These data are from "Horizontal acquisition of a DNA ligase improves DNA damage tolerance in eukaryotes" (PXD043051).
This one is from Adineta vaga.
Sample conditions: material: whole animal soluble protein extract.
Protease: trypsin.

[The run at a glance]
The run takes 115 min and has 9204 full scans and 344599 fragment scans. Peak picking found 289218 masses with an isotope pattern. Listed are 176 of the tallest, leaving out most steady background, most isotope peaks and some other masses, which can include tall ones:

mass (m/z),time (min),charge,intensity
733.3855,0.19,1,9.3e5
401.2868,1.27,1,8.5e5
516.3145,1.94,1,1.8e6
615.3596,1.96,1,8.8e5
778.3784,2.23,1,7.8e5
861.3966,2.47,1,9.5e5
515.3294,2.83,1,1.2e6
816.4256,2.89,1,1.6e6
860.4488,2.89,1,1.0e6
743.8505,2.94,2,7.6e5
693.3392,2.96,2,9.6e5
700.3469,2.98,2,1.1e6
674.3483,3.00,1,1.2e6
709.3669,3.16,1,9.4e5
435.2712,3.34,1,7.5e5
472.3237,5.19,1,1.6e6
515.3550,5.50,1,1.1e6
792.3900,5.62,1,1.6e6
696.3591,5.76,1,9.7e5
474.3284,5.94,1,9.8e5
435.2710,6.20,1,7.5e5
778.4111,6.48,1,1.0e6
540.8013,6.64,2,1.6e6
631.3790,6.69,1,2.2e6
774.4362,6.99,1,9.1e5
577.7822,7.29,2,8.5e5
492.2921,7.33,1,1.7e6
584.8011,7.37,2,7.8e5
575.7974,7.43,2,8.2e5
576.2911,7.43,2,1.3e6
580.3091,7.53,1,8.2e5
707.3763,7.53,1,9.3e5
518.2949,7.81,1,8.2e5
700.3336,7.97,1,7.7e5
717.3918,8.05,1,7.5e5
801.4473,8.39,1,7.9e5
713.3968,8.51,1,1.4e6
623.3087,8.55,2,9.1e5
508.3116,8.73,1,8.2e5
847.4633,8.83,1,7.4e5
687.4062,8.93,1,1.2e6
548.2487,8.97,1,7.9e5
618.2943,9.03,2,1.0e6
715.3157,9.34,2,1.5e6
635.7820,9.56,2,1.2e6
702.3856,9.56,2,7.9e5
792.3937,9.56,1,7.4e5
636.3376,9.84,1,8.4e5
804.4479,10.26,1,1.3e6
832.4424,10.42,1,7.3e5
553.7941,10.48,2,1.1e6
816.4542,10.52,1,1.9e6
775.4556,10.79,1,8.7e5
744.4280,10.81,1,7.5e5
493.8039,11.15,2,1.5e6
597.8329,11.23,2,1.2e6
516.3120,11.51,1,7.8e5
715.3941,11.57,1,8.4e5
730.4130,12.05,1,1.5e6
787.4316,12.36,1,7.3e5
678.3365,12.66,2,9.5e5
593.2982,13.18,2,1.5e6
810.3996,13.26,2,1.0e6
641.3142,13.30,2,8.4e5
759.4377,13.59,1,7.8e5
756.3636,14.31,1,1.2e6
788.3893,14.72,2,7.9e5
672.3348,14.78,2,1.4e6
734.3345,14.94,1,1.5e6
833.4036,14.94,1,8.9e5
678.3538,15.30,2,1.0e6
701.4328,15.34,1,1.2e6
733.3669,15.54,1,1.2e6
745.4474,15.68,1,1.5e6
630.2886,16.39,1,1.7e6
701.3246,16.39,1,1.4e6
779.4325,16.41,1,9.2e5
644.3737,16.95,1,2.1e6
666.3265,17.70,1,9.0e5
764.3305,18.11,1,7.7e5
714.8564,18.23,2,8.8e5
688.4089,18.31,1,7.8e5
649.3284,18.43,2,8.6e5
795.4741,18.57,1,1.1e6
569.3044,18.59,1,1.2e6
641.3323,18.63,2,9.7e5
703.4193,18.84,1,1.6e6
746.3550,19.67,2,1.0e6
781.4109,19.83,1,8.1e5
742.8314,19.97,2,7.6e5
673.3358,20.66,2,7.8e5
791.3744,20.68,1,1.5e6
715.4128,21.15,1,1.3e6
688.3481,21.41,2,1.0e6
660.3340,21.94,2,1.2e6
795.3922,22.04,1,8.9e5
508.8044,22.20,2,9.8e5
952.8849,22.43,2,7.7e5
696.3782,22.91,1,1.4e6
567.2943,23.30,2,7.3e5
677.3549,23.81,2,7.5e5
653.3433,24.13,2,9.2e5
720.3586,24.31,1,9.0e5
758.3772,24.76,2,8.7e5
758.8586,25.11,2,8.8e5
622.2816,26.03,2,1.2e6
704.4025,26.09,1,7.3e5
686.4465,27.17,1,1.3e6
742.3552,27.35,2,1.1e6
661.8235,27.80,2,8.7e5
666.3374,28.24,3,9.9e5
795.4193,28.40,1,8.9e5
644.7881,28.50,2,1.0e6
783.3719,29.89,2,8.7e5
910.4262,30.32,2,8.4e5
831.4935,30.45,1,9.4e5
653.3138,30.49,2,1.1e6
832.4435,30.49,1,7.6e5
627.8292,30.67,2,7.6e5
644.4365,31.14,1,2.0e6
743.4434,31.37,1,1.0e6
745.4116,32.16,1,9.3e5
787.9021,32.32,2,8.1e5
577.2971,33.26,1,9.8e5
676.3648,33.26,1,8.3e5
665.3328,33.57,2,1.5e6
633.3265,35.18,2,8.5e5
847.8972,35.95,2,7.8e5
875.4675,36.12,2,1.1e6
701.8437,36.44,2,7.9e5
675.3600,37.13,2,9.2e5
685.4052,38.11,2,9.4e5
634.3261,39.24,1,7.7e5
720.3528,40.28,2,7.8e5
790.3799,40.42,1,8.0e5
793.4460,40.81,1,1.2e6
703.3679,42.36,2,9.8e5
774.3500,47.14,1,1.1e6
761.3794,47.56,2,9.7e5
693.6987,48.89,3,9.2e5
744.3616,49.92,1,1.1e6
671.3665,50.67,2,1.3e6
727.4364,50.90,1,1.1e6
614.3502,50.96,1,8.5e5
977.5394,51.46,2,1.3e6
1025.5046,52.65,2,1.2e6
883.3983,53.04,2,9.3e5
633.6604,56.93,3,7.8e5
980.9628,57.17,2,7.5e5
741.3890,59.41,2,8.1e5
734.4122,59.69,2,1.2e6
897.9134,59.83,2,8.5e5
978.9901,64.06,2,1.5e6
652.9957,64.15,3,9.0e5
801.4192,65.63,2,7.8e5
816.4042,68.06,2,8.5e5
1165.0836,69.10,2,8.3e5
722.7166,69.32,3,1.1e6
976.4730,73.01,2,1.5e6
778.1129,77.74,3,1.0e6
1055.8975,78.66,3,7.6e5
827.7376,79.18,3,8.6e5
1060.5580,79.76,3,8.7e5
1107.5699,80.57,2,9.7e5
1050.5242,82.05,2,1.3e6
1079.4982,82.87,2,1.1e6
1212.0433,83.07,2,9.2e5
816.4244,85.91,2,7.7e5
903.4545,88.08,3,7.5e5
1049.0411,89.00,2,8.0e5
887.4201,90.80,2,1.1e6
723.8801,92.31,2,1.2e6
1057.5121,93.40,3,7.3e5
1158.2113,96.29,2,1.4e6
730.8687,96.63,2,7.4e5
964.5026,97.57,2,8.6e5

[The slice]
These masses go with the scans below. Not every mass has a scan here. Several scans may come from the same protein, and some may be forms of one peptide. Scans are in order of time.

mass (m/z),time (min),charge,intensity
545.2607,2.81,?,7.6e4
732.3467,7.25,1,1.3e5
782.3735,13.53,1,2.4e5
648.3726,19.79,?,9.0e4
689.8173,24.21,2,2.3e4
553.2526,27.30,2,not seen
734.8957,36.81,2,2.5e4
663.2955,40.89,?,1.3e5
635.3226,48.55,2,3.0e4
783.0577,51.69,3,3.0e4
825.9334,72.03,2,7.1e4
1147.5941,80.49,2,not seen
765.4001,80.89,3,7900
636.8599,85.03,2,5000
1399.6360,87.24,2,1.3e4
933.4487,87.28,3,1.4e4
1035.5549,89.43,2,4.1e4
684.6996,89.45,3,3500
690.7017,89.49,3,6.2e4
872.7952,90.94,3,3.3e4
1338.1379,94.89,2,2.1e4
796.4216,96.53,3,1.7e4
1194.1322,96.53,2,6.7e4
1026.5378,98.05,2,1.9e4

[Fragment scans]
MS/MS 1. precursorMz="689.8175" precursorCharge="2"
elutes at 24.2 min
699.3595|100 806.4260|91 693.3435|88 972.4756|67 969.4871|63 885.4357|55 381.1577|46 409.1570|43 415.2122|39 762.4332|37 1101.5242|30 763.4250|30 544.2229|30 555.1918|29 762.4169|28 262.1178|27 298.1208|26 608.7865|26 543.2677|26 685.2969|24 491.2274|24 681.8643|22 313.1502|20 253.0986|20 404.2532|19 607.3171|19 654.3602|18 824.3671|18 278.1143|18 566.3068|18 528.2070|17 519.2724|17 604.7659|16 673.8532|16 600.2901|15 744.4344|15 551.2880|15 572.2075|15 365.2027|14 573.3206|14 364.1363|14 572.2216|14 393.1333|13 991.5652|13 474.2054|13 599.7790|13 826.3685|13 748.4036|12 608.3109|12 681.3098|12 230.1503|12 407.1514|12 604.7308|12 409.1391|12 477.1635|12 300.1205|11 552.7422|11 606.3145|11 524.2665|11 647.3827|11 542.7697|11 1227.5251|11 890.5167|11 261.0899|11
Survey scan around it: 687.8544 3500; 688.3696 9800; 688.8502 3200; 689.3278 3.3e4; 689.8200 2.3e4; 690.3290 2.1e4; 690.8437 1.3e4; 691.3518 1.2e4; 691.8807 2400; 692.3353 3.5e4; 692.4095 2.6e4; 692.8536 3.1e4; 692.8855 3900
Peak assignments:
mz,ion
699.3595,y6
972.4756,y8
885.4357,y7
415.2122,y3
1101.5242,y9
543.2677,y4
278.1143,b2
599.7790,y10-NH3++
681.3098,precursor-NH3++
407.1514,b3
477.1635,b4-NH3
261.0899,b2-NH3
Ranked matches: {"YNESWGVQHMK": "99%"}
From: CDP-diacylglycerol--glycerol-3-phosphate 3-phosphatidyltransferase (XAT740_LOCUS38918, A0A815SES3, Adineta ricciae)

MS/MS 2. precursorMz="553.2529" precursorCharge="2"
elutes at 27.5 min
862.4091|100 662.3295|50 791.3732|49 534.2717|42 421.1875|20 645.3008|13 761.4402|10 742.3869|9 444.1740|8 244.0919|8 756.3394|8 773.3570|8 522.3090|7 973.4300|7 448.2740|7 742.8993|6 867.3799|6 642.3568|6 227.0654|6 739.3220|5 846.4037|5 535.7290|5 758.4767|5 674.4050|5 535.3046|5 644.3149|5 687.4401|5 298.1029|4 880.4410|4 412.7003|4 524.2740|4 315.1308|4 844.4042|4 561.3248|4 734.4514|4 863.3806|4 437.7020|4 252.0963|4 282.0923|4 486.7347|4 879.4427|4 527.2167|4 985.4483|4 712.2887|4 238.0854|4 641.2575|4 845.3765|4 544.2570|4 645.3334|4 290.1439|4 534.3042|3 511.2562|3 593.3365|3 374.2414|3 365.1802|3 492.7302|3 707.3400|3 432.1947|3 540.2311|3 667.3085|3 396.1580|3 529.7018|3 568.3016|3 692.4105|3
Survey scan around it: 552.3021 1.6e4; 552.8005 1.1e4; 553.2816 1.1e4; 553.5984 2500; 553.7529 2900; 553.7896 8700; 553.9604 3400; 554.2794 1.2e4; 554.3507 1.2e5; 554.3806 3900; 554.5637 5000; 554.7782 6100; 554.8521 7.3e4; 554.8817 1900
Peak assignments:
mz,ion
862.4091,y7
662.3295,y5
791.3732,y6
534.2717,y4
421.1875,y3
645.3008,y5-NH3
444.1740,b4
244.0919,b2
773.3570,y6-H2O
227.0654,b2-NH3
644.3149,y5-H2O
298.1029,b3-NH3
315.1308,b3
844.4042,y7-H2O
486.7347,y8-H2O++
845.3765,y7-NH3
290.1439,y2
667.3085,b6-H2O
Ranked matches: {"DQAEQLMDR": "99%"}
From: Proteasome subunit beta (EDS130_LOCUS7948, A0A813X6N8, Adineta ricciae)

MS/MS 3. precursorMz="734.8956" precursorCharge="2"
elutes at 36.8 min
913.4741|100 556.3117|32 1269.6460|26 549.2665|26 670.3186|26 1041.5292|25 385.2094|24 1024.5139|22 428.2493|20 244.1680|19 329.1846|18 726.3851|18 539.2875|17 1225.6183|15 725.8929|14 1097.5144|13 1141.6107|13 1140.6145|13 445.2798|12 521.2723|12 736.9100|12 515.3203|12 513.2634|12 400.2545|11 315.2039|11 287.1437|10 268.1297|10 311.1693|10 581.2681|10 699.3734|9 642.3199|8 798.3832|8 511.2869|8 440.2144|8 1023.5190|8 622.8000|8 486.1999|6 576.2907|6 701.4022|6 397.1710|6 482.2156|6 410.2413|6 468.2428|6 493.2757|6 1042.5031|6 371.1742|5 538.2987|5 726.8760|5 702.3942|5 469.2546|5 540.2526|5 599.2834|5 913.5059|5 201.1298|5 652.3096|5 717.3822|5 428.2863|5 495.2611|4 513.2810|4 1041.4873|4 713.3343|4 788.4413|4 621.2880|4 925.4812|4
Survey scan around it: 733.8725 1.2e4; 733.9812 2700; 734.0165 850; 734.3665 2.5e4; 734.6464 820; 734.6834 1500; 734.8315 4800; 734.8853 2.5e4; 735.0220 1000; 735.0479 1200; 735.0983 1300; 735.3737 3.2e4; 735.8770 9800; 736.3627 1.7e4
Peak assignments:
mz,ion
913.4741,y8
556.3117,b5
1269.6460,y11
670.3186,int(PDWSLA)
1041.5292,y9
1024.5139,y9-NH3
428.2493,b4
244.1680,y2
329.1846,b3
726.3851,precursor-NH3++
539.2875,b5-NH3
1225.6183,b11
725.8929,precursor-H2O++
1141.6107,y10 isotope
1140.6145,y10
521.2723,y9++
515.3203,y5
400.2545,a4
315.2039,y3
311.1693,b3-H2O
699.3734,y12++
440.2144,int(VQPD)
1023.5190,y9-H2O
486.1999,int(PDWS)
701.4022,y6
410.2413,b4-H2O
538.2987,b5-H2O
599.2834,int(PDWSL)
428.2863,y4
1041.4873,b9
Ranked matches: {"AKEVQPDWSLAPK": "99%"}
From: Proteasome subunit beta (EDS130_LOCUS7948, A0A813X6N8, Adineta ricciae)

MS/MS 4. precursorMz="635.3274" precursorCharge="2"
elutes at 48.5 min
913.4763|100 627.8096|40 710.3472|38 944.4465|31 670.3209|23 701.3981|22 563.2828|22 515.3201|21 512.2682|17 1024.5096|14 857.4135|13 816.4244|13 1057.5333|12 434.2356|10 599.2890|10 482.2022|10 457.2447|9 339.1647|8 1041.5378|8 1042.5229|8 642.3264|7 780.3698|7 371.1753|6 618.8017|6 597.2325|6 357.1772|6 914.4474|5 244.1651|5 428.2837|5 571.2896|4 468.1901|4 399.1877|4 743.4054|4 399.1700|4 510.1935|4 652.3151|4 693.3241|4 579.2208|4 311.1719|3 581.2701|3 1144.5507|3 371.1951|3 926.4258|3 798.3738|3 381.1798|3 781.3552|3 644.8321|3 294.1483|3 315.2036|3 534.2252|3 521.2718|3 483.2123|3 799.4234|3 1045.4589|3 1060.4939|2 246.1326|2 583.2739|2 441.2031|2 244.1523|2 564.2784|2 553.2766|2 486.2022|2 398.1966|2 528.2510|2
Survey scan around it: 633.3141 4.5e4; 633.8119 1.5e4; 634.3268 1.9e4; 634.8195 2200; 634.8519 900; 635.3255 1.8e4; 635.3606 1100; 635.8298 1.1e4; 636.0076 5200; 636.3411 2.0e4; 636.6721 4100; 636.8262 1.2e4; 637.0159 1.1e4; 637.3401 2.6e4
Compared with scan 3, this peptide measures about 199.14 Da lighter. Recurring here: that scan's y2, y3, y4, y5, y6, y8, y9 and y9++. Shifted by that mass: that scan's b5 to 357.1772 (b3 here).
Peak assignments:
mz,ion
913.4763,y8
670.3209,int(PDWSLA)
701.3981,y6
515.3201,y5
512.2682,y9-H2O++
1024.5096,y9-NH3
816.4244,y7
457.2447,y8++
339.1647,b3-H2O
1041.5378,y9
357.1772,b3
244.1651,y2
428.2837,y4
315.2036,y3
521.2718,y9++
486.2022,int(PDWS)
Ranked matches: {"EVQPDWSLAPK": "99%"}
From: Proteasome subunit beta (EDS130_LOCUS7948, A0A813X6N8, Adineta ricciae)

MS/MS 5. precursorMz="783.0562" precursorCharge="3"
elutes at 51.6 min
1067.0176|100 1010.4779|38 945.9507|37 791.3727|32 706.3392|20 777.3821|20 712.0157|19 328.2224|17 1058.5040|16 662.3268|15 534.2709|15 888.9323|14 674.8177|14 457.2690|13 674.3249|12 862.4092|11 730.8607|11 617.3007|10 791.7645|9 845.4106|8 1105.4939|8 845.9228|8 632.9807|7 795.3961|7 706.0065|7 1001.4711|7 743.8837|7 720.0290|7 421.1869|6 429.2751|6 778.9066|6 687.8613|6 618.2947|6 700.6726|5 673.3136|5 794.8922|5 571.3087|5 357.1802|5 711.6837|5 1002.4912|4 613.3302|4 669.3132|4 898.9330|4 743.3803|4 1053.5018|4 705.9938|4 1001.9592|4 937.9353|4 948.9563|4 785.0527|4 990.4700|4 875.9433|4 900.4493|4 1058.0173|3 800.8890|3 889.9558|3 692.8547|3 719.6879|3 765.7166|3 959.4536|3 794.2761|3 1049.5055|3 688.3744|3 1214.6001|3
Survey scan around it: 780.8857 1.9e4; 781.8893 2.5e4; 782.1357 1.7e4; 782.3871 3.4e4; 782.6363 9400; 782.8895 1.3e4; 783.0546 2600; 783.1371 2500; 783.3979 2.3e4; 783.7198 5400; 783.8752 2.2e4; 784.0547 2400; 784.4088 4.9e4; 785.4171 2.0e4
Peak assignments:
mz,ion
791.3727,y6
328.2224,b3
662.3268,y5
534.2709,y4
457.2690,b4
674.3249,y11++
862.4092,y7
730.8607,y12++
617.3007,y10++
1105.4939,y9
795.3961,y13++ isotope
421.1869,y3
673.3136,y17+++
794.8922,y13++
571.3087,b5
357.1802,int(LEN)
990.4700,y8
Ranked matches: {"TILENAN(+0.98)QLNKDQAEQLMDR selected as M+2": "65%", "TILENANQLNKDQAEQLMDR selected as M+3": "15%"}
From: Proteasome subunit beta (EDS130_LOCUS7948, A0A813X6N8, Adineta ricciae), if the peptide is right

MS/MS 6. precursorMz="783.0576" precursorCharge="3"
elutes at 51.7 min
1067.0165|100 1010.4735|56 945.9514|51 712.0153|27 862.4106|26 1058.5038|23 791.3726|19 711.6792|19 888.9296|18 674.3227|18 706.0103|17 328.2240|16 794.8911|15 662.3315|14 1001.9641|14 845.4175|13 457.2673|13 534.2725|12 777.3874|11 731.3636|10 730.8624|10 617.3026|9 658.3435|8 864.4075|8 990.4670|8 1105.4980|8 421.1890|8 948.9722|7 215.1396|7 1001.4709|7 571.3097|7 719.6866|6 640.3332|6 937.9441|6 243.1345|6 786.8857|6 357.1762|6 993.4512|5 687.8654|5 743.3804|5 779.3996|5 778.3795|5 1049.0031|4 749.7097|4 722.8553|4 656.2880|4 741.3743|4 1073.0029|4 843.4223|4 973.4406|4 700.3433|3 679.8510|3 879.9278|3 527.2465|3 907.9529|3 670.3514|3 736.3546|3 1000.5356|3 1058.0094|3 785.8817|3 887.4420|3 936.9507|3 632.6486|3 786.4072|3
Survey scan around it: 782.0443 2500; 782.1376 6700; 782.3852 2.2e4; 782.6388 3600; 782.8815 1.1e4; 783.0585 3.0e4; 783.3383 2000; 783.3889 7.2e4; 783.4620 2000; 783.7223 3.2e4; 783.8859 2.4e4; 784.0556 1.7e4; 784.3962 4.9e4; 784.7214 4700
Peak assignments:
mz,ion
862.4106,y7
791.3726,y6
674.3227,y11++
328.2240,b3
794.8911,y13++
662.3315,y5
457.2673,b4
534.2725,y4
731.3636,y12++ isotope
730.8624,y12++
617.3026,y10++
990.4670,y8
1105.4980,y9
421.1890,y3
215.1396,b2
571.3097,b5
357.1762,int(LEN)
973.4406,y8-NH3
785.8817,y13-H2O++
887.4420,y15++
Ranked matches: {"TILENANQLNKDQAEQLMDR selected as M+3": "60%", "TILENAN(+0.98)QLNKDQAEQLMDR selected as M+2": "35%"}
From: Proteasome subunit beta (EDS130_LOCUS7948, A0A813X6N8, Adineta ricciae)

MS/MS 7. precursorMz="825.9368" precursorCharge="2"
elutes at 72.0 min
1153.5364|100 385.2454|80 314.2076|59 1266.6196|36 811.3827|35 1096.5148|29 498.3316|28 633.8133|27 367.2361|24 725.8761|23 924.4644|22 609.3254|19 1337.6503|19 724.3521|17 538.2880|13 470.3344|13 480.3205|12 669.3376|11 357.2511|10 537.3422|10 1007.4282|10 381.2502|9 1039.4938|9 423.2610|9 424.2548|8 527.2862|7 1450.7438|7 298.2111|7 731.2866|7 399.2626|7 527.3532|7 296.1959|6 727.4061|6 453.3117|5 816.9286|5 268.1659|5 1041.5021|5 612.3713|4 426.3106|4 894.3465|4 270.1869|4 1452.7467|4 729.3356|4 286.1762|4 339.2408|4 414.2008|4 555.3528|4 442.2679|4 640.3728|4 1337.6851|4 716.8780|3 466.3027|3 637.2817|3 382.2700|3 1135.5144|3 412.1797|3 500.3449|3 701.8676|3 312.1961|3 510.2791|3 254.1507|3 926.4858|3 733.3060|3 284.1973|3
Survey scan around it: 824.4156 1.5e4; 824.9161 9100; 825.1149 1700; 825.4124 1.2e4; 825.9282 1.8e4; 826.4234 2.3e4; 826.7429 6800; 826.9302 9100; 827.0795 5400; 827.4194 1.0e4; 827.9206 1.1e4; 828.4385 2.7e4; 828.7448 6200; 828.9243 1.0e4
Peak assignments:
mz,ion
1153.5364,y11
385.2454,b4
314.2076,b3
1266.6196,y12
811.3827,y7
1096.5148,y10
498.3316,b5
633.8133,y12++
367.2361,b4-H2O
725.8761,y14++
924.4644,y8
609.3254,y5
1337.6503,y13
724.3521,y6
538.2880,y4
470.3344,a5
480.3205,b5-H2O
669.3376,y13++
357.2511,a4
537.3422,b6-H2O
1039.4938,y9
423.2610,y3
1450.7438,y14
298.2111,int(LAI)
527.3532,a6
296.1959,b3-H2O
727.4061,b8
816.9286,precursor-H2O++
612.3713,b7
555.3528,b6
716.8780,y14-H2O++
284.1973,int(VLA)
Ranked matches: {"TVLAIGGDLSDADYIK": "65%", "TVLALGGDLSDADYIK": "35%"}
From: Proteasome subunit beta (EDS130_LOCUS7948, A0A813X6N8, Adineta ricciae)

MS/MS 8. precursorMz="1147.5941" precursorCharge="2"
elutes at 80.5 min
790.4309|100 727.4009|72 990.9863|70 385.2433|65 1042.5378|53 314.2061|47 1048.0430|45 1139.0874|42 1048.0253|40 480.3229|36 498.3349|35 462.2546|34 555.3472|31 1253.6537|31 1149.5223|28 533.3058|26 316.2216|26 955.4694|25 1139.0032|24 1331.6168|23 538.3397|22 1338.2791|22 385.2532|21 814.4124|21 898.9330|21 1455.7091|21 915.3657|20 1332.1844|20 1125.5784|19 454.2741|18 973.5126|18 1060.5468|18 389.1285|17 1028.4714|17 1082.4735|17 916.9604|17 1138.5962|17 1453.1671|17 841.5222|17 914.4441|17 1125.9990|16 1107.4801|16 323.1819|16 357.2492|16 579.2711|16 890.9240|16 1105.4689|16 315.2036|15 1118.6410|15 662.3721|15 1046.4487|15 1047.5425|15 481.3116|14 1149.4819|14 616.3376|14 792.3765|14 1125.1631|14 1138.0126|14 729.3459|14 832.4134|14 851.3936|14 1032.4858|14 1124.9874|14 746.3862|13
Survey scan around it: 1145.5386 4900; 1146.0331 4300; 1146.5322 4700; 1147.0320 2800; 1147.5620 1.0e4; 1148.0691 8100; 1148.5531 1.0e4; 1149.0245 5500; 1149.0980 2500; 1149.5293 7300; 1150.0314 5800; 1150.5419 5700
Peak assignments:
mz,ion
790.4309,y7
727.4009,b8
990.9863,y19++
385.2433,b4
1042.5378,b11
314.2061,b3
1139.0874,precursor-NH3++
480.3229,b5-H2O
498.3349,b5
462.2546,y4
555.3472,b6
955.4694,y18++
898.9330,y17++
973.5126,b19++
389.1285,int(SDAD)
916.9604,b18++
1138.5962,precursor-H2O++
357.2492,a4
1047.5425,y20++
Ranked matches: {"TVLAIGGDLSDADYIKEAIDSK": "60%", "TVLALGGDLSDADYIKEAIDSK": "30%"}
From: Proteasome subunit beta (EDS130_LOCUS7948, A0A813X6N8, Adineta ricciae)

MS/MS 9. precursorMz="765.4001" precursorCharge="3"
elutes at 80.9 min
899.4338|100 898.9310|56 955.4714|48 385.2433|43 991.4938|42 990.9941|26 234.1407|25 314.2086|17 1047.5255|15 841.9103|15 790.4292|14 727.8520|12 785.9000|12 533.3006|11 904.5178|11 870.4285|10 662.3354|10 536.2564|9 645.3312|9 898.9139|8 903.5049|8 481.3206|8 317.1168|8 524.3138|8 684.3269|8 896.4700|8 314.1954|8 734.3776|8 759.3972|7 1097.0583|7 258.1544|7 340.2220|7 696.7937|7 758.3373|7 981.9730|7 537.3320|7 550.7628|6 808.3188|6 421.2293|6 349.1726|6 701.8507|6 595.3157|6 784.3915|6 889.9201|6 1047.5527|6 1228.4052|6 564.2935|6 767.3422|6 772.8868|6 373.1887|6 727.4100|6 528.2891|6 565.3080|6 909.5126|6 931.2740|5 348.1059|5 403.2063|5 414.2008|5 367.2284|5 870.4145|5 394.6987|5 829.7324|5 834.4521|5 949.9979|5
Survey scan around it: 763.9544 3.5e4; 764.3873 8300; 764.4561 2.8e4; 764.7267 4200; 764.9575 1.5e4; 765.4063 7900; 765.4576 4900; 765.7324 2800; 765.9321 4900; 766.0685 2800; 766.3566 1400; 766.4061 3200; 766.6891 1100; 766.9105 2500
Peak assignments:
mz,ion
899.4338,y17++ isotope
898.9310,y17++
955.4714,y18++
385.2433,b4
991.4938,y19++ isotope
990.9941,y19++
234.1407,y2
314.2086,b3
1047.5255,y20++
841.9103,y15++
790.4292,y7
727.8520,y13++
533.3006,y5
662.3354,y6
903.5049,y8
684.3269,y12++
759.3972,precursor-H2O+++
1097.0583,y21++
981.9730,y19-H2O++
537.3320,b6-H2O
349.1726,y3
784.3915,y14++
889.9201,y17-H2O++
727.4100,b8
909.5126,b10-H2O
367.2284,b4-H2O
870.4145,y16++
Ranked matches: {"TVLAIGGDLSDADYIKEAIDSK": "65%", "TVLALGGDLSDADYIKEAIDSK": "35%"}
From: Proteasome subunit beta (EDS130_LOCUS7948, A0A813X6N8, Adineta ricciae)

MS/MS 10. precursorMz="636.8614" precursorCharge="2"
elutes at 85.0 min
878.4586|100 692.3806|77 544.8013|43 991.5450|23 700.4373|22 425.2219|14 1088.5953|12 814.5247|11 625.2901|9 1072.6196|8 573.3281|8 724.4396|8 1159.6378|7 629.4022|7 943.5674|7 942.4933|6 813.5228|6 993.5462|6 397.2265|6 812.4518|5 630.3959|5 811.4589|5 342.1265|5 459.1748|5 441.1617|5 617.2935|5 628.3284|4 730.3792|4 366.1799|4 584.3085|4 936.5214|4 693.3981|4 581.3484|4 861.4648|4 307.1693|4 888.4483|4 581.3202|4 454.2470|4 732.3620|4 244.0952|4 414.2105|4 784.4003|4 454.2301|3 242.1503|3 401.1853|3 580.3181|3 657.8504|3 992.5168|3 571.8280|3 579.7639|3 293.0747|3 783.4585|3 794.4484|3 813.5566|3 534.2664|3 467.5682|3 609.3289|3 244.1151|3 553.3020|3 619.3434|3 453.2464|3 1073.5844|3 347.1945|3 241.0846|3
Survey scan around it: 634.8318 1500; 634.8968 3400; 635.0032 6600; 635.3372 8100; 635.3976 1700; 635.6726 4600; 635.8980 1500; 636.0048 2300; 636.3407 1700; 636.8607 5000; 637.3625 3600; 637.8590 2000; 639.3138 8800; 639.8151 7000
Peak assignments:
mz,ion
878.4586,y7
692.3806,y6
544.8013,y9++
991.5450,y8
425.2219,y3
1088.5953,y9
1159.6378,y10
397.2265,int(PLW)
581.3484,b5
454.2470,int(PLWG)
580.3181,y10++
Ranked matches: {"IAPLWGPLFMK": "99%"}
From: CDP-diacylglycerol--glycerol-3-phosphate 3-phosphatidyltransferase (XAT740_LOCUS38918, A0A815SES3, Adineta ricciae)

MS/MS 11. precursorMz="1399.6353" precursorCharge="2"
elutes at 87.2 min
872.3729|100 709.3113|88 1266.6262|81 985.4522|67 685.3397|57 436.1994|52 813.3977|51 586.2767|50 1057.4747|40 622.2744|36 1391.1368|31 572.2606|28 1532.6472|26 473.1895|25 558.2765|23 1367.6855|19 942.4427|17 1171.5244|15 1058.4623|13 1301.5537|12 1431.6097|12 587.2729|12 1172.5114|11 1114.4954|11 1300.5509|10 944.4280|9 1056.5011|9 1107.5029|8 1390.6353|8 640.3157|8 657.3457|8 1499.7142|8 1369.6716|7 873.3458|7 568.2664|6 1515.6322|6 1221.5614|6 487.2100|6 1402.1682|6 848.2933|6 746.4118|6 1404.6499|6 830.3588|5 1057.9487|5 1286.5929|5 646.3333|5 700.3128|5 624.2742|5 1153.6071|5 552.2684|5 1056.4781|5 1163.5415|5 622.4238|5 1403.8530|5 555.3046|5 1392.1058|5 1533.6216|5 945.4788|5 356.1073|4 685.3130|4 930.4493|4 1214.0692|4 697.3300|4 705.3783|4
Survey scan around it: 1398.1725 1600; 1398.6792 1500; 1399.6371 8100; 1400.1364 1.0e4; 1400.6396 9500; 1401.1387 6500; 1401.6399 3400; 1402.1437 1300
Peak assignments:
mz,ion
872.3729,y6
709.3113,y5
1266.6262,y10
985.4522,y7
685.3397,b6
436.1994,y3
813.3977,b7
586.2767,b5
1057.4747,b9
622.2744,y4
1391.1368,precursor-NH3++
1532.6472,b14
473.1895,b4
558.2765,a5
1367.6855,y11
942.4427,b8
1171.5244,b11
1301.5537,b12 isotope
1431.6097,b13
1114.4954,b10
1300.5509,b12
1056.5011,y8
1390.6353,precursor-H2O++
657.3457,a6
568.2664,b5-H2O
1515.6322,b14-NH3
1163.5415,y20++
Ranked matches: {"VEEDIVQEDGGEMTPLALYSWC(+57.02)TR": "99%"}
From: Proteasome subunit beta (EDS130_LOCUS7948, A0A813X6N8, Adineta ricciae)

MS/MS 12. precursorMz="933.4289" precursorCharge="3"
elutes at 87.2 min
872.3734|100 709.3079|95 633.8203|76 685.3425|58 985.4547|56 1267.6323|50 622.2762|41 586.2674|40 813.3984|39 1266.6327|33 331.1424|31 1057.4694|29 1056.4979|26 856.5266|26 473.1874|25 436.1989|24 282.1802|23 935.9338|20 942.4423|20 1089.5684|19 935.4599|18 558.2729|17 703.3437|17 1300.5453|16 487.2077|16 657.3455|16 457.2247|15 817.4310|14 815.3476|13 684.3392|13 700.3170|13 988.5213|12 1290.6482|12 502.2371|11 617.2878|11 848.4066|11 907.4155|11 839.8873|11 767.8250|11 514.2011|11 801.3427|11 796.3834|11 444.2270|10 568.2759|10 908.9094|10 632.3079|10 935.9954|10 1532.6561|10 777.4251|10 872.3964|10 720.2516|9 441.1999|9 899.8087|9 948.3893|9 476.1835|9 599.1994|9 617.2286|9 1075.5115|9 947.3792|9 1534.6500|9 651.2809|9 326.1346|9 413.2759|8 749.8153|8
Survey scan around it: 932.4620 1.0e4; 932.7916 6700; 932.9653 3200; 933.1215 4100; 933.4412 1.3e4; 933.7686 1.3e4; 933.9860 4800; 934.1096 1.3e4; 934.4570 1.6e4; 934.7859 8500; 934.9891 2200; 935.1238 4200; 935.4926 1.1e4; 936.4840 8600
The same neutral mass as scan 11, at another charge and at about the same time. Shared peaks include that scan's b14, y3, y4, y5, y6, y7, y8 and y10.
Peak assignments:
mz,ion
872.3734,y6
709.3079,y5
633.8203,y10++
685.3425,b6
985.4547,y7
1267.6323,y10 isotope
622.2762,y4
586.2674,b5
813.3984,b7
1266.6327,y10
1057.4694,b9
1056.4979,y8
473.1874,b4
436.1989,y3
282.1802,int(PLA)
942.4423,b8
1300.5453,b12
487.2077,int(EEDI)
657.3455,a6
684.3392,y11++
1532.6561,b14
Ranked matches: {"VEEDIVQEDGGEMTPLALYSWC(+57.02)TR": "99%"}
From: Proteasome subunit beta (EDS130_LOCUS7948, A0A813X6N8, Adineta ricciae)
Probable co-eluting peptide: AVC(+57.02)MLSNTTAIAEAWAR, 2+, precursor 932.96. Ions: b3 331.1424, y9 988.5213, y10 1089.5684, y12 1290.6482

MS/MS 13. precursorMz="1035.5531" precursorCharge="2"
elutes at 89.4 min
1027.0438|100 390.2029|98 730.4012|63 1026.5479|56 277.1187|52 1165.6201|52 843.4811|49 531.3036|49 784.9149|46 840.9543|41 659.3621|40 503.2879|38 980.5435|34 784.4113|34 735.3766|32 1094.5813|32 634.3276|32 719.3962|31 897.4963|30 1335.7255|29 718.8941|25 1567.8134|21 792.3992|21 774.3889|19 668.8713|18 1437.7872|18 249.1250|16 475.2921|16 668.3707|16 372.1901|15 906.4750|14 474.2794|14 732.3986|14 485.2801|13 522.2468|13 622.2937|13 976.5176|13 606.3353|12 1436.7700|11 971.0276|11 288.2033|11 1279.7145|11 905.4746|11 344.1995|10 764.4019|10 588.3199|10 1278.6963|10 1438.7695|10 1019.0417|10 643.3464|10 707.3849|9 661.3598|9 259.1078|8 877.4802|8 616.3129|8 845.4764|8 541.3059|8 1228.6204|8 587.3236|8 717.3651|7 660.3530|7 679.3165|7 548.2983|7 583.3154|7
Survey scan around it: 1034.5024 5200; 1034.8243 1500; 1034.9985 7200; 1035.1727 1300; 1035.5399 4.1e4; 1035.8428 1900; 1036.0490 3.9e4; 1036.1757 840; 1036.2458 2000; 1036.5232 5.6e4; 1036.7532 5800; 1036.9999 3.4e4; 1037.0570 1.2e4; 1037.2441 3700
Peak assignments:
mz,ion
1027.0438,precursor-NH3++
390.2029,b3
730.4012,y6
1026.5479,precursor-H2O++
277.1187,b2
1165.6201,y10
843.4811,y7
531.3036,y4
784.9149,y14++ isotope
840.9543,y15++
659.3621,y5
503.2879,b4
980.5435,y8
784.4113,y14++
735.3766,b6
1094.5813,y9
634.3276,b5
719.3962,y13++ isotope
897.4963,y16++
1335.7255,y12
718.8941,y13++
1567.8134,y14
792.3992,b7
774.3889,b7-H2O
668.8713,y12++ isotope
249.1250,a2
475.2921,a4
668.3707,y12++
372.1901,b3-H2O
474.2794,y3
485.2801,b4-H2O
976.5176,b9
606.3353,a5
1436.7700,y13
971.0276,y17++
288.2033,y2
905.4746,b8
764.4019,a7
1278.6963,y11
707.3849,a6
259.1078,b2-H2O
877.4802,a8
616.3129,b5-H2O
717.3651,b6-H2O
583.3154,y10++
Ranked matches: {"EFLIMTGIANHLAQGWIR": "99%"}
From: Proteasome subunit beta (EDS130_LOCUS7948, A0A813X6N8, Adineta ricciae)

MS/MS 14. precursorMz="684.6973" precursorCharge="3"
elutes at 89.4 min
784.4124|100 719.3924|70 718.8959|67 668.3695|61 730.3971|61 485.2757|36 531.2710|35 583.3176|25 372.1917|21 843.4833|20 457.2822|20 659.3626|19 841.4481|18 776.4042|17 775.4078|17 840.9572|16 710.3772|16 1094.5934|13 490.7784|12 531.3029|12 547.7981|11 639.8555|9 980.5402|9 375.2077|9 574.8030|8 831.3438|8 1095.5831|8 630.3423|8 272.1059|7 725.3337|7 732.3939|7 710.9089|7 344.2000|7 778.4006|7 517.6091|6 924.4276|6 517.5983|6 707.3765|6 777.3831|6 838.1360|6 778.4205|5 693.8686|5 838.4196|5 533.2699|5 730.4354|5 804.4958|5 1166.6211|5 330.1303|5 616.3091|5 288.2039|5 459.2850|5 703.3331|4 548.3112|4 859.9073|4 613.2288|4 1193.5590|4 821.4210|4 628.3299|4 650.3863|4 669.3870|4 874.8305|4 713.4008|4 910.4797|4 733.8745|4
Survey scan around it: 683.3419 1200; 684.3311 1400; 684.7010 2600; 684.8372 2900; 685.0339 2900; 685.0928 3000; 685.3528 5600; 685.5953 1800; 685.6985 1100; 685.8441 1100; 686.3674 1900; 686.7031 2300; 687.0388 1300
Against scan 13, the neutral mass is about 18.02 Da lighter. Shared peaks include that scan's y7, y8, y9, y10++, y12++, y13++, y14++ and y15++. Moved by the same mass: that scan's b3 to 372.1917, b4 to 485.2757, b5 to 616.3091.
Peak assignments:
mz,ion
784.4124,y14++
719.3924,y13++ isotope
718.8959,y13++
668.3695,y12++
730.3971,y6
485.2757,b4
583.3176,y10++
372.1917,b3
843.4833,y7
457.2822,a4
659.3626,y5
775.4078,y14-H2O++
840.9572,y15++
710.3772,y13-NH3++
1094.5934,y9
490.7784,y8++
531.3029,y4
547.7981,y9++
639.8555,y11++
980.5402,y8
574.8030,y10-NH3++
344.2000,a3
616.3091,b5
288.2039,y2
Ranked matches: {"(-18.01)-EFLIMTGIANHLAQGWIR": "75%"}
From: Proteasome subunit beta (EDS130_LOCUS7948, A0A813X6N8, Adineta ricciae), if the peptide is right

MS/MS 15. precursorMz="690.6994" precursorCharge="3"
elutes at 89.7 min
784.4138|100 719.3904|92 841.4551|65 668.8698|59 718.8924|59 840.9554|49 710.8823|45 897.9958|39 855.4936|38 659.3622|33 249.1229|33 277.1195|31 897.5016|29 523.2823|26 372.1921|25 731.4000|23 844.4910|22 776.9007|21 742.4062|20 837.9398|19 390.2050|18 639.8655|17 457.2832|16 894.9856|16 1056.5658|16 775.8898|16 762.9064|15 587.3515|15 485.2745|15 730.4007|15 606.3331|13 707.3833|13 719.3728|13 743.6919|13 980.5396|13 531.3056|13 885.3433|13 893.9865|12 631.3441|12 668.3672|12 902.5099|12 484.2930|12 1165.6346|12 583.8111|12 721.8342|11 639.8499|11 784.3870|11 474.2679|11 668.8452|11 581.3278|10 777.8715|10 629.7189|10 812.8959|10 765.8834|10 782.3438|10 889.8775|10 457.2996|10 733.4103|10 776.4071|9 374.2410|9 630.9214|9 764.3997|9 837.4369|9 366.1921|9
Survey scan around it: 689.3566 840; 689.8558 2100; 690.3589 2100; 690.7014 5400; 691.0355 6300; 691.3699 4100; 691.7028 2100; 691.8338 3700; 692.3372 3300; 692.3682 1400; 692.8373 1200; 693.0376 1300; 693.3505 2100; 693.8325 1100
Same neutral mass as scan 13, at another charge and at about the same time. Recurring here: that scan's y6, y8, y10, y12++, y13++, y14++, y15++ and y16++.
Peak assignments:
mz,ion
784.4138,y14++
719.3904,y13++ isotope
841.4551,y15++ isotope
718.8924,y13++
840.9554,y15++
897.9958,y16++ isotope
659.3622,y5
249.1229,a2
277.1195,b2
897.5016,y16++
372.1921,b3-H2O
390.2050,b3
775.8898,y14-NH3++
485.2745,b4-H2O
730.4007,y6
980.5396,y8
531.3056,y4
631.3441,y11-NH3++
668.3672,y12++
1165.6346,y10
639.8499,y11++
Ranked matches: {"EFLIMTGIANHLAQGWIR": "99%"}
From: Proteasome subunit beta (EDS130_LOCUS7948, A0A813X6N8, Adineta ricciae)

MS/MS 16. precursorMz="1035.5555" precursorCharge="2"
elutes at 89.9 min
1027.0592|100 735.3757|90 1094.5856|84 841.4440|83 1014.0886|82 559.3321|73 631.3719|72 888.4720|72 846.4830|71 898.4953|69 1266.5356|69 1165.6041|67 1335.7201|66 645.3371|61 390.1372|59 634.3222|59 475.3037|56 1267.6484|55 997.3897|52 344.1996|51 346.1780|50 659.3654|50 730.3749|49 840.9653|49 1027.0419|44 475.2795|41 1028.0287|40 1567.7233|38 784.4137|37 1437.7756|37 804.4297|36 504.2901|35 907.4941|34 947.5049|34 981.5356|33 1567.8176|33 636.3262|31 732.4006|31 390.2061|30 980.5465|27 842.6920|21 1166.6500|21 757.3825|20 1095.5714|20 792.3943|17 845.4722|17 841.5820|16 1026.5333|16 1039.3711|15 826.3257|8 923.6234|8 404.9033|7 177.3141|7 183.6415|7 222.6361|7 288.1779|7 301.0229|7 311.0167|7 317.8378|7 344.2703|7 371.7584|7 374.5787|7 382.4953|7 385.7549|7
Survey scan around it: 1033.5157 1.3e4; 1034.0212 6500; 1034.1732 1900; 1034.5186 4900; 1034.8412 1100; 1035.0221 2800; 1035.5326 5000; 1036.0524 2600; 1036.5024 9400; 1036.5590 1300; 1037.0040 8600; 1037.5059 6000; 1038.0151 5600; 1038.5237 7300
Same precursor as scan 13 and at about the same time. Shared peaks include scan 13's y5, y8, y9, y10, y12, y14, y14++ and y15++.
Peak assignments:
mz,ion
735.3757,b6
1094.5856,y9
1165.6041,y10
1335.7201,y12
634.3222,b5
346.1780,int(IMT)
659.3654,y5
840.9653,y15++
1027.0419,precursor-NH3++
784.4137,y14++
1567.8176,y14
390.2061,b3
980.5465,y8
792.3943,b7
1026.5333,precursor-H2O++
Ranked matches: {"EFLIMTGIANHLAQGWIR": "99%"}
From: Proteasome subunit beta (EDS130_LOCUS7948, A0A813X6N8, Adineta ricciae)

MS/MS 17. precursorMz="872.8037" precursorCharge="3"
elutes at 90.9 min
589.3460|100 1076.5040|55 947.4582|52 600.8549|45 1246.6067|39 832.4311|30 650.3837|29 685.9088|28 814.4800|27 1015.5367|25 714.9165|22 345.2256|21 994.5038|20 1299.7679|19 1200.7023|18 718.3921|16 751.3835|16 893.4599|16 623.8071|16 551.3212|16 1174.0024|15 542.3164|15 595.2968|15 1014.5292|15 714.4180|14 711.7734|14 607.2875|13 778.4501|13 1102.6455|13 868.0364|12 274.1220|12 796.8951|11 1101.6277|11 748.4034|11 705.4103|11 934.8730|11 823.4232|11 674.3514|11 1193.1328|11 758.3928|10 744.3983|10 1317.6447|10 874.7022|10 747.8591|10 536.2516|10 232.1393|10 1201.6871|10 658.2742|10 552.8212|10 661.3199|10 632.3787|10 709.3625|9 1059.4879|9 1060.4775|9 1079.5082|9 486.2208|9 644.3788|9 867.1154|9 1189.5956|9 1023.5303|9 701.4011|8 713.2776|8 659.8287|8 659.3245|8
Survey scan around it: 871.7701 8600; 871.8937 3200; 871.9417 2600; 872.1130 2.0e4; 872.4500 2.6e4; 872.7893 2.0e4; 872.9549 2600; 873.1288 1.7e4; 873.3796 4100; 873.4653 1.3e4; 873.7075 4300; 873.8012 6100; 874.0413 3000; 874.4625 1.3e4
Peak assignments:
mz,ion
589.3460,y5
1076.5040,y9
947.4582,y8
600.8549,b11++
1246.6067,y11
832.4311,y7
650.3837,b12++
685.9088,b13++
814.4800,b7
714.9165,b14++ isotope
345.2256,y3
1299.7679,b12
1200.7023,b11
718.3921,y6
893.4599,y17-NH3++
623.8071,y11++
551.3212,b10++
542.3164,b10-H2O++
595.2968,y10++
1014.5292,b19++
714.4180,b14++
1101.6277,b10
705.4103,b14-H2O++
1193.1328,b22++
758.3928,y14++
1317.6447,y12
232.1393,y2
1059.4879,y9-NH3
1189.5956,y10
701.4011,b6
659.8287,y12++ isotope
659.3245,y12++
Ranked matches: {"TKFNPLLTSVVVAGLEN(+0.98)NEPFLGR": "95%", "TKFNPLLTSVVVAGLENN(+0.98)EPFLGR": "5%"}
From: Proteasome subunit beta (EDS130_LOCUS7948, A0A813X6N8, Adineta ricciae)

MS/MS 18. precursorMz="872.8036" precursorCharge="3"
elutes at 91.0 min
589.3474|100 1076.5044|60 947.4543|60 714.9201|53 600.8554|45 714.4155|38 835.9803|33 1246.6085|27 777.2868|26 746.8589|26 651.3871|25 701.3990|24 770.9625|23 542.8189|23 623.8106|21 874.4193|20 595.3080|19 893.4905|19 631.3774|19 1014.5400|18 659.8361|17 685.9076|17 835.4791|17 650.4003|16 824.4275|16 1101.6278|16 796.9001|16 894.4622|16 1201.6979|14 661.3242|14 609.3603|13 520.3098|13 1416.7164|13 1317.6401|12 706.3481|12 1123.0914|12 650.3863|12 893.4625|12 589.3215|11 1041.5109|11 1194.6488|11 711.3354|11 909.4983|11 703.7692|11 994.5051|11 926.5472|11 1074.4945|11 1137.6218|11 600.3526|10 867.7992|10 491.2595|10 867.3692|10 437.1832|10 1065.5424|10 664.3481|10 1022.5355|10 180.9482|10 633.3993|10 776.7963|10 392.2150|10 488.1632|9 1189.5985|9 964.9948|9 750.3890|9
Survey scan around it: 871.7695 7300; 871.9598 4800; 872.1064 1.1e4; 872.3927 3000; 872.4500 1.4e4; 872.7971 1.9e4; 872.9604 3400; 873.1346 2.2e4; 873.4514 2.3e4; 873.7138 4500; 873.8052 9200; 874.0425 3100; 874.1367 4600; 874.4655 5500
Peak assignments:
mz,ion
589.3474,y5
1076.5044,y9
947.4543,y8
714.9201,b14++ isotope
600.8554,b11++
714.4155,b14++
835.9803,b16++ isotope
1246.6085,y11
701.3990,b6
770.9625,b15++
623.8106,y11++
1014.5400,b19++
685.9076,b13++
835.4791,b16++
1101.6278,b10
1416.7164,y13
1317.6401,y12
650.3863,b12++
893.4625,y17-NH3++
491.2595,b4
488.1632,int(EN(+0.98)NE)
1189.5985,y10
Ranked matches: {"TKFNPLLTSVVVAGLEN(+0.98)NEPFLGR": "45%", "TKFNPLLTSVVVAGLENN(+0.98)EPFLGR": "45%"}
From: Proteasome subunit beta (EDS130_LOCUS7948, A0A813X6N8, Adineta ricciae)

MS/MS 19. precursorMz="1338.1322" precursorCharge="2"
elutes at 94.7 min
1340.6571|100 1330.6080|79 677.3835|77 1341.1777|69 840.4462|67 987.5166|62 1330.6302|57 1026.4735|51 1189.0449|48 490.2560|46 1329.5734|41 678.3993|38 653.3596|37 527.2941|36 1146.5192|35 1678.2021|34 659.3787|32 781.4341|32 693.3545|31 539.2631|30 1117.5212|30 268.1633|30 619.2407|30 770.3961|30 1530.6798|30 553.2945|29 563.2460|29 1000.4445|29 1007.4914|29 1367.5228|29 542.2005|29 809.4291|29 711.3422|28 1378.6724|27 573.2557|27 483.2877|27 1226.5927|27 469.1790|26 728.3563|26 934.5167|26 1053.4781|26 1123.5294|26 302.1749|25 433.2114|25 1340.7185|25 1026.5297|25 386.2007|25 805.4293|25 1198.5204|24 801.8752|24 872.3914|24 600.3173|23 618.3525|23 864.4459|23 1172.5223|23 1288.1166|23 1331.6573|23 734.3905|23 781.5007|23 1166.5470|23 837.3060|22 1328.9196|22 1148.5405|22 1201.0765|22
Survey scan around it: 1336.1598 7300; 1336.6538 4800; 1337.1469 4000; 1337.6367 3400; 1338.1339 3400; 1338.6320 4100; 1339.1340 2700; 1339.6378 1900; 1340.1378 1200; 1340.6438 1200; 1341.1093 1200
Peak assignments:
mz,ion
677.3835,b6
840.4462,b7
987.5166,b8
1026.4735,y8
490.2560,y4
659.3787,b6-H2O
1530.6798,y12
1026.5297,b9-H2O
734.3905,y6
Ranked matches: {"IYISSLYFGTDPYEYEMIDSIR": "90%"}
From: CDP-diacylglycerol--glycerol-3-phosphate 3-phosphatidyltransferase (XAT740_LOCUS38918, A0A815SES3, Adineta ricciae)

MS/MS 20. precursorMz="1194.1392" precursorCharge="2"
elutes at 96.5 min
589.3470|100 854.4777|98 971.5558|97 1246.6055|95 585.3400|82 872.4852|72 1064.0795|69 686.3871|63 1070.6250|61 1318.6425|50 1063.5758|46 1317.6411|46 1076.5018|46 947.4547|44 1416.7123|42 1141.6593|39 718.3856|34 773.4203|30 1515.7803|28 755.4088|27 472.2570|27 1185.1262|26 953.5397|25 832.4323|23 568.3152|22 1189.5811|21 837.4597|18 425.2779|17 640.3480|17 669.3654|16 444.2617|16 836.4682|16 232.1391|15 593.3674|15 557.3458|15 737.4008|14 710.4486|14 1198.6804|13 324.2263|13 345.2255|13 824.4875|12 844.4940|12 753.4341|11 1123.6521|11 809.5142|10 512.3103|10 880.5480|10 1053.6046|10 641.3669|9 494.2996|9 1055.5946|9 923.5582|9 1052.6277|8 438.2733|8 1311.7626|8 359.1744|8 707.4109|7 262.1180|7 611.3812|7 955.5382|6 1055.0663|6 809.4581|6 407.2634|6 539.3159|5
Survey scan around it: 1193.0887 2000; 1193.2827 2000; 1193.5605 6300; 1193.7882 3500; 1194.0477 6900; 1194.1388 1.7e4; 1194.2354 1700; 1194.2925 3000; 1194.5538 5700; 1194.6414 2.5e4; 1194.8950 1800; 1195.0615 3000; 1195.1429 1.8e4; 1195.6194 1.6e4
Relative to scan 17, this peptide measures about 229.13 Da lighter. The peaks in common include that scan's y5, y6, y7, y8, y9, y10, y11 and y12. Shifted by that mass: scan 17's b7 to 585.3400 (b5 here), b10 to 872.4852 (b8 here), b11 to 971.5558 (b9 here), b12 to 1070.6250 (b10 here).
Peak assignments:
mz,ion
589.3470,y5
854.4777,b8-H2O
971.5558,b9
1246.6055,y11
585.3400,b5
872.4852,b8
1064.0795,y20++ isotope
686.3871,b6
1070.6250,b10
1318.6425,y12 isotope
1063.5758,y20++
1317.6411,y12
1076.5018,y9
947.4547,y8
1416.7123,y13
1141.6593,b11
718.3856,y6
773.4203,b7
1515.7803,y14
755.4088,b7-H2O
472.2570,b4
1185.1262,precursor-H2O++
953.5397,b9-H2O
832.4323,y7
568.3152,b5-NH3
1189.5811,y10
425.2779,int(PLLT)
669.3654,b6-NH3
444.2617,a4
232.1391,y2
557.3458,a5
1198.6804,b12
324.2263,int(PLL)
345.2255,y3
844.4940,a8
1123.6521,b11-H2O
512.3103,int(PLLTS)
1053.6046,b10-NH3
438.2733,int(NPLL)
1311.7626,b13
359.1744,b3
262.1180,b2
1055.0663,y20-NH3++
Ranked matches: {"FNPLLTSVVVAGLEN(+0.98)NEPFLGR": "90%", "FNPLLTSVVVAGLENN(+0.98)EPFLGR": "10%"}
From: Proteasome subunit beta (EDS130_LOCUS7948, A0A813X6N8, Adineta ricciae)

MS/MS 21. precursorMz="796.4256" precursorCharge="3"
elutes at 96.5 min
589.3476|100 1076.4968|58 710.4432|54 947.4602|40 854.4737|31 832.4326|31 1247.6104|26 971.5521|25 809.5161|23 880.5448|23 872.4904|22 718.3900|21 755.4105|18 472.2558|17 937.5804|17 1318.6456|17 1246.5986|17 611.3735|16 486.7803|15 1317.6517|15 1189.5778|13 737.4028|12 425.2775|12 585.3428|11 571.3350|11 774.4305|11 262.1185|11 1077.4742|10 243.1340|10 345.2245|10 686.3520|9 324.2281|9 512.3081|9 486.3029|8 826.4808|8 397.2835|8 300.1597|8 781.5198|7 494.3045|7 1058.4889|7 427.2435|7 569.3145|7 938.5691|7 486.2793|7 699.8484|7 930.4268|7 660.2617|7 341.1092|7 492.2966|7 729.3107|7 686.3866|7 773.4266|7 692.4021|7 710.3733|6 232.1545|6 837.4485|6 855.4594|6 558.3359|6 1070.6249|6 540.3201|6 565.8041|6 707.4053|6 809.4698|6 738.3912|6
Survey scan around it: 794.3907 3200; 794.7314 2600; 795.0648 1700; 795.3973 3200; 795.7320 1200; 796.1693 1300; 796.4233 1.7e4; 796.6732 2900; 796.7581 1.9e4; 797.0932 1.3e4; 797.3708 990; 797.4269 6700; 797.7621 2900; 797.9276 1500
Same neutral mass as scan 20, in a different charge state and at about the same time. Shared peaks include scan 20's y5, y6, y7, y8, y9, y10, y11 and y12.
Peak assignments:
mz,ion
589.3476,y5
1076.4968,y9
947.4602,y8
854.4737,b8-H2O
832.4326,y7
971.5521,b9
872.4904,b8
718.3900,y6
755.4105,b7-H2O
472.2558,b4
1318.6456,y12 isotope
1246.5986,y11
611.3735,int(PLLTSV)
1317.6517,y12
1189.5778,y10
425.2775,int(PLLT)
585.3428,b5
262.1185,b2
243.1340,int(LE)
345.2245,y3
324.2281,int(PLL)
512.3081,int(PLLTS)
1058.4889,y9-H2O
699.8484,y13-H2O++
930.4268,y8-NH3
492.2966,y4
686.3866,b6
773.4266,b7
855.4594,b8-NH3
1070.6249,b10
Ranked matches: {"FNPLLTSVVVAGLEN(+0.98)NEPFLGR": "98%"}
From: Proteasome subunit beta (EDS130_LOCUS7948, A0A813X6N8, Adineta ricciae)

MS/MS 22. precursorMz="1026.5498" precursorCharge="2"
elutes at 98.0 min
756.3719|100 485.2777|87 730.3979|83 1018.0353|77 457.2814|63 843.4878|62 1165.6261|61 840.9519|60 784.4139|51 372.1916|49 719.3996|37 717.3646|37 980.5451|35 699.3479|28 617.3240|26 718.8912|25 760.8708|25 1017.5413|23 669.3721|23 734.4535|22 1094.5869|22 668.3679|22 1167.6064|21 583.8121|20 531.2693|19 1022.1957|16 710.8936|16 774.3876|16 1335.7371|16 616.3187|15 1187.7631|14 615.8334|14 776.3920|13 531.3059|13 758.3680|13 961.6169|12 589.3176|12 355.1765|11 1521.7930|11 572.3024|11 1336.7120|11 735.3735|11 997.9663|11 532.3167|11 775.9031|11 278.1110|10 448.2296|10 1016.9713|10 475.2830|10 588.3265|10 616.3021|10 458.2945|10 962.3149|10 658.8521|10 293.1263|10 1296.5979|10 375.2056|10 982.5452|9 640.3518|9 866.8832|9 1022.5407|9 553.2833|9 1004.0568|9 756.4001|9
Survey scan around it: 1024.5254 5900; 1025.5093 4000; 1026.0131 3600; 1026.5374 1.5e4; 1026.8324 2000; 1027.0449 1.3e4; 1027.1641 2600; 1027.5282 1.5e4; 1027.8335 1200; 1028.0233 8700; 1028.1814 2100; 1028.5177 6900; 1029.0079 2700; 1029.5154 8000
Compared with scan 15, this peptide measures about 17.99 Da lighter. Shared peaks include that scan's y4, y6, y8, y10, y12++, y13++, y14++ and y15++.
Peak assignments:
mz,ion
756.3719,b7-H2O
485.2777,b4
730.3979,y6
1018.0353,precursor-NH3++
457.2814,a4
843.4878,y7
1165.6261,y10
840.9519,y15++
784.4139,y14++
372.1916,b3
719.3996,y13++ isotope
717.3646,b6
980.5451,y8
718.8912,y13++
1017.5413,precursor-H2O++
1094.5869,y9
668.3679,y12++
774.3876,b7
1335.7371,y12
616.3187,b5
531.3059,y4
1521.7930,b14
775.9031,y14-NH3++
588.3265,a5
Ranked matches: {"(-18.01)-EFLIMTGIANHLAQGWIR": "75%"}
From: Proteasome subunit beta (EDS130_LOCUS7948, A0A813X6N8, Adineta ricciae), if the peptide is right

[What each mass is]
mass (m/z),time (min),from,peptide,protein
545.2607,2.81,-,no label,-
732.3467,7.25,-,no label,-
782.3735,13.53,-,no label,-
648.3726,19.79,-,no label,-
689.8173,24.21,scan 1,YNESWGVQHMK,CDP-diacylglycerol--glycerol-3-phosphate 3-phosphatidyltransferase (A0A815SES3)
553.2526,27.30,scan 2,DQAEQLMDR,Proteasome subunit beta (A0A813X6N8)
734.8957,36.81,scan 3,AKEVQPDWSLAPK,Proteasome subunit beta (A0A813X6N8)
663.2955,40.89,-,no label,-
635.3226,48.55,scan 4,EVQPDWSLAPK,Proteasome subunit beta (A0A813X6N8)
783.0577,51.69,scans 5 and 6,TILENAN(+0.98)QLNKDQAEQLMDR selected as M+2 (uncertain),"Proteasome subunit beta (A0A813X6N8), if the peptide is right"
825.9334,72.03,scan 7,TVLAIGGDLSDADYIK (I or L uncertain),Proteasome subunit beta (A0A813X6N8)
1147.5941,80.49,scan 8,TVLAIGGDLSDADYIKEAIDSK (I or L uncertain),Proteasome subunit beta (A0A813X6N8)
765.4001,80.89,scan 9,TVLAIGGDLSDADYIKEAIDSK (I or L uncertain),Proteasome subunit beta (A0A813X6N8)
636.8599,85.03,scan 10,IAPLWGPLFMK,CDP-diacylglycerol--glycerol-3-phosphate 3-phosphatidyltransferase (A0A815SES3)
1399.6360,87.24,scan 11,VEEDIVQEDGGEMTPLALYSWC(+57.02)TR,Proteasome subunit beta (A0A813X6N8)
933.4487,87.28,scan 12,VEEDIVQEDGGEMTPLALYSWC(+57.02)TR,Proteasome subunit beta (A0A813X6N8)
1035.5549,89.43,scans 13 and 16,EFLIMTGIANHLAQGWIR,Proteasome subunit beta (A0A813X6N8)
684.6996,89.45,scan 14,(-18.01)-EFLIMTGIANHLAQGWIR (uncertain),"Proteasome subunit beta (A0A813X6N8), if the peptide is right"
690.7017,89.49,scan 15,EFLIMTGIANHLAQGWIR,Proteasome subunit beta (A0A813X6N8)
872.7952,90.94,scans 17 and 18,TKFNPLLTSVVVAGLEN(+0.98)NEPFLGR (site uncertain),Proteasome subunit beta (A0A813X6N8)
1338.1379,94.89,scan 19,IYISSLYFGTDPYEYEMIDSIR,CDP-diacylglycerol--glycerol-3-phosphate 3-phosphatidyltransferase (A0A815SES3)
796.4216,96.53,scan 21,FNPLLTSVVVAGLEN(+0.98)NEPFLGR,Proteasome subunit beta (A0A813X6N8)
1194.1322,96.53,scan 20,FNPLLTSVVVAGLEN(+0.98)NEPFLGR (site uncertain),Proteasome subunit beta (A0A813X6N8)
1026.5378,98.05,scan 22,(-18.01)-EFLIMTGIANHLAQGWIR (uncertain),"Proteasome subunit beta (A0A813X6N8), if the peptide is right"

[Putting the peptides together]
- Scans 1, 10 and 19: 3 peptides of CDP-diacylglycerol--glycerol-3-phosphate 3-phosphatidyltransferase (XAT740_LOCUS38918, A0A815SES3, Adineta ricciae). These scans cover residues 42-63, 132-142 and 444-454 of its 460 residues.
- Scans 2, 3, 4, 6, 7, 8, 9, 11, 12, 13, 15, 16, 17, 18, 20 and 21: 10 peptides of Proteasome subunit beta (EDS130_LOCUS7948, A0A813X6N8, Adineta ricciae). These scans cover residues 95-140, 147-170, 180-217 and 247-259 of its 264 residues. Scans 5, 14 and 22 may belong here too.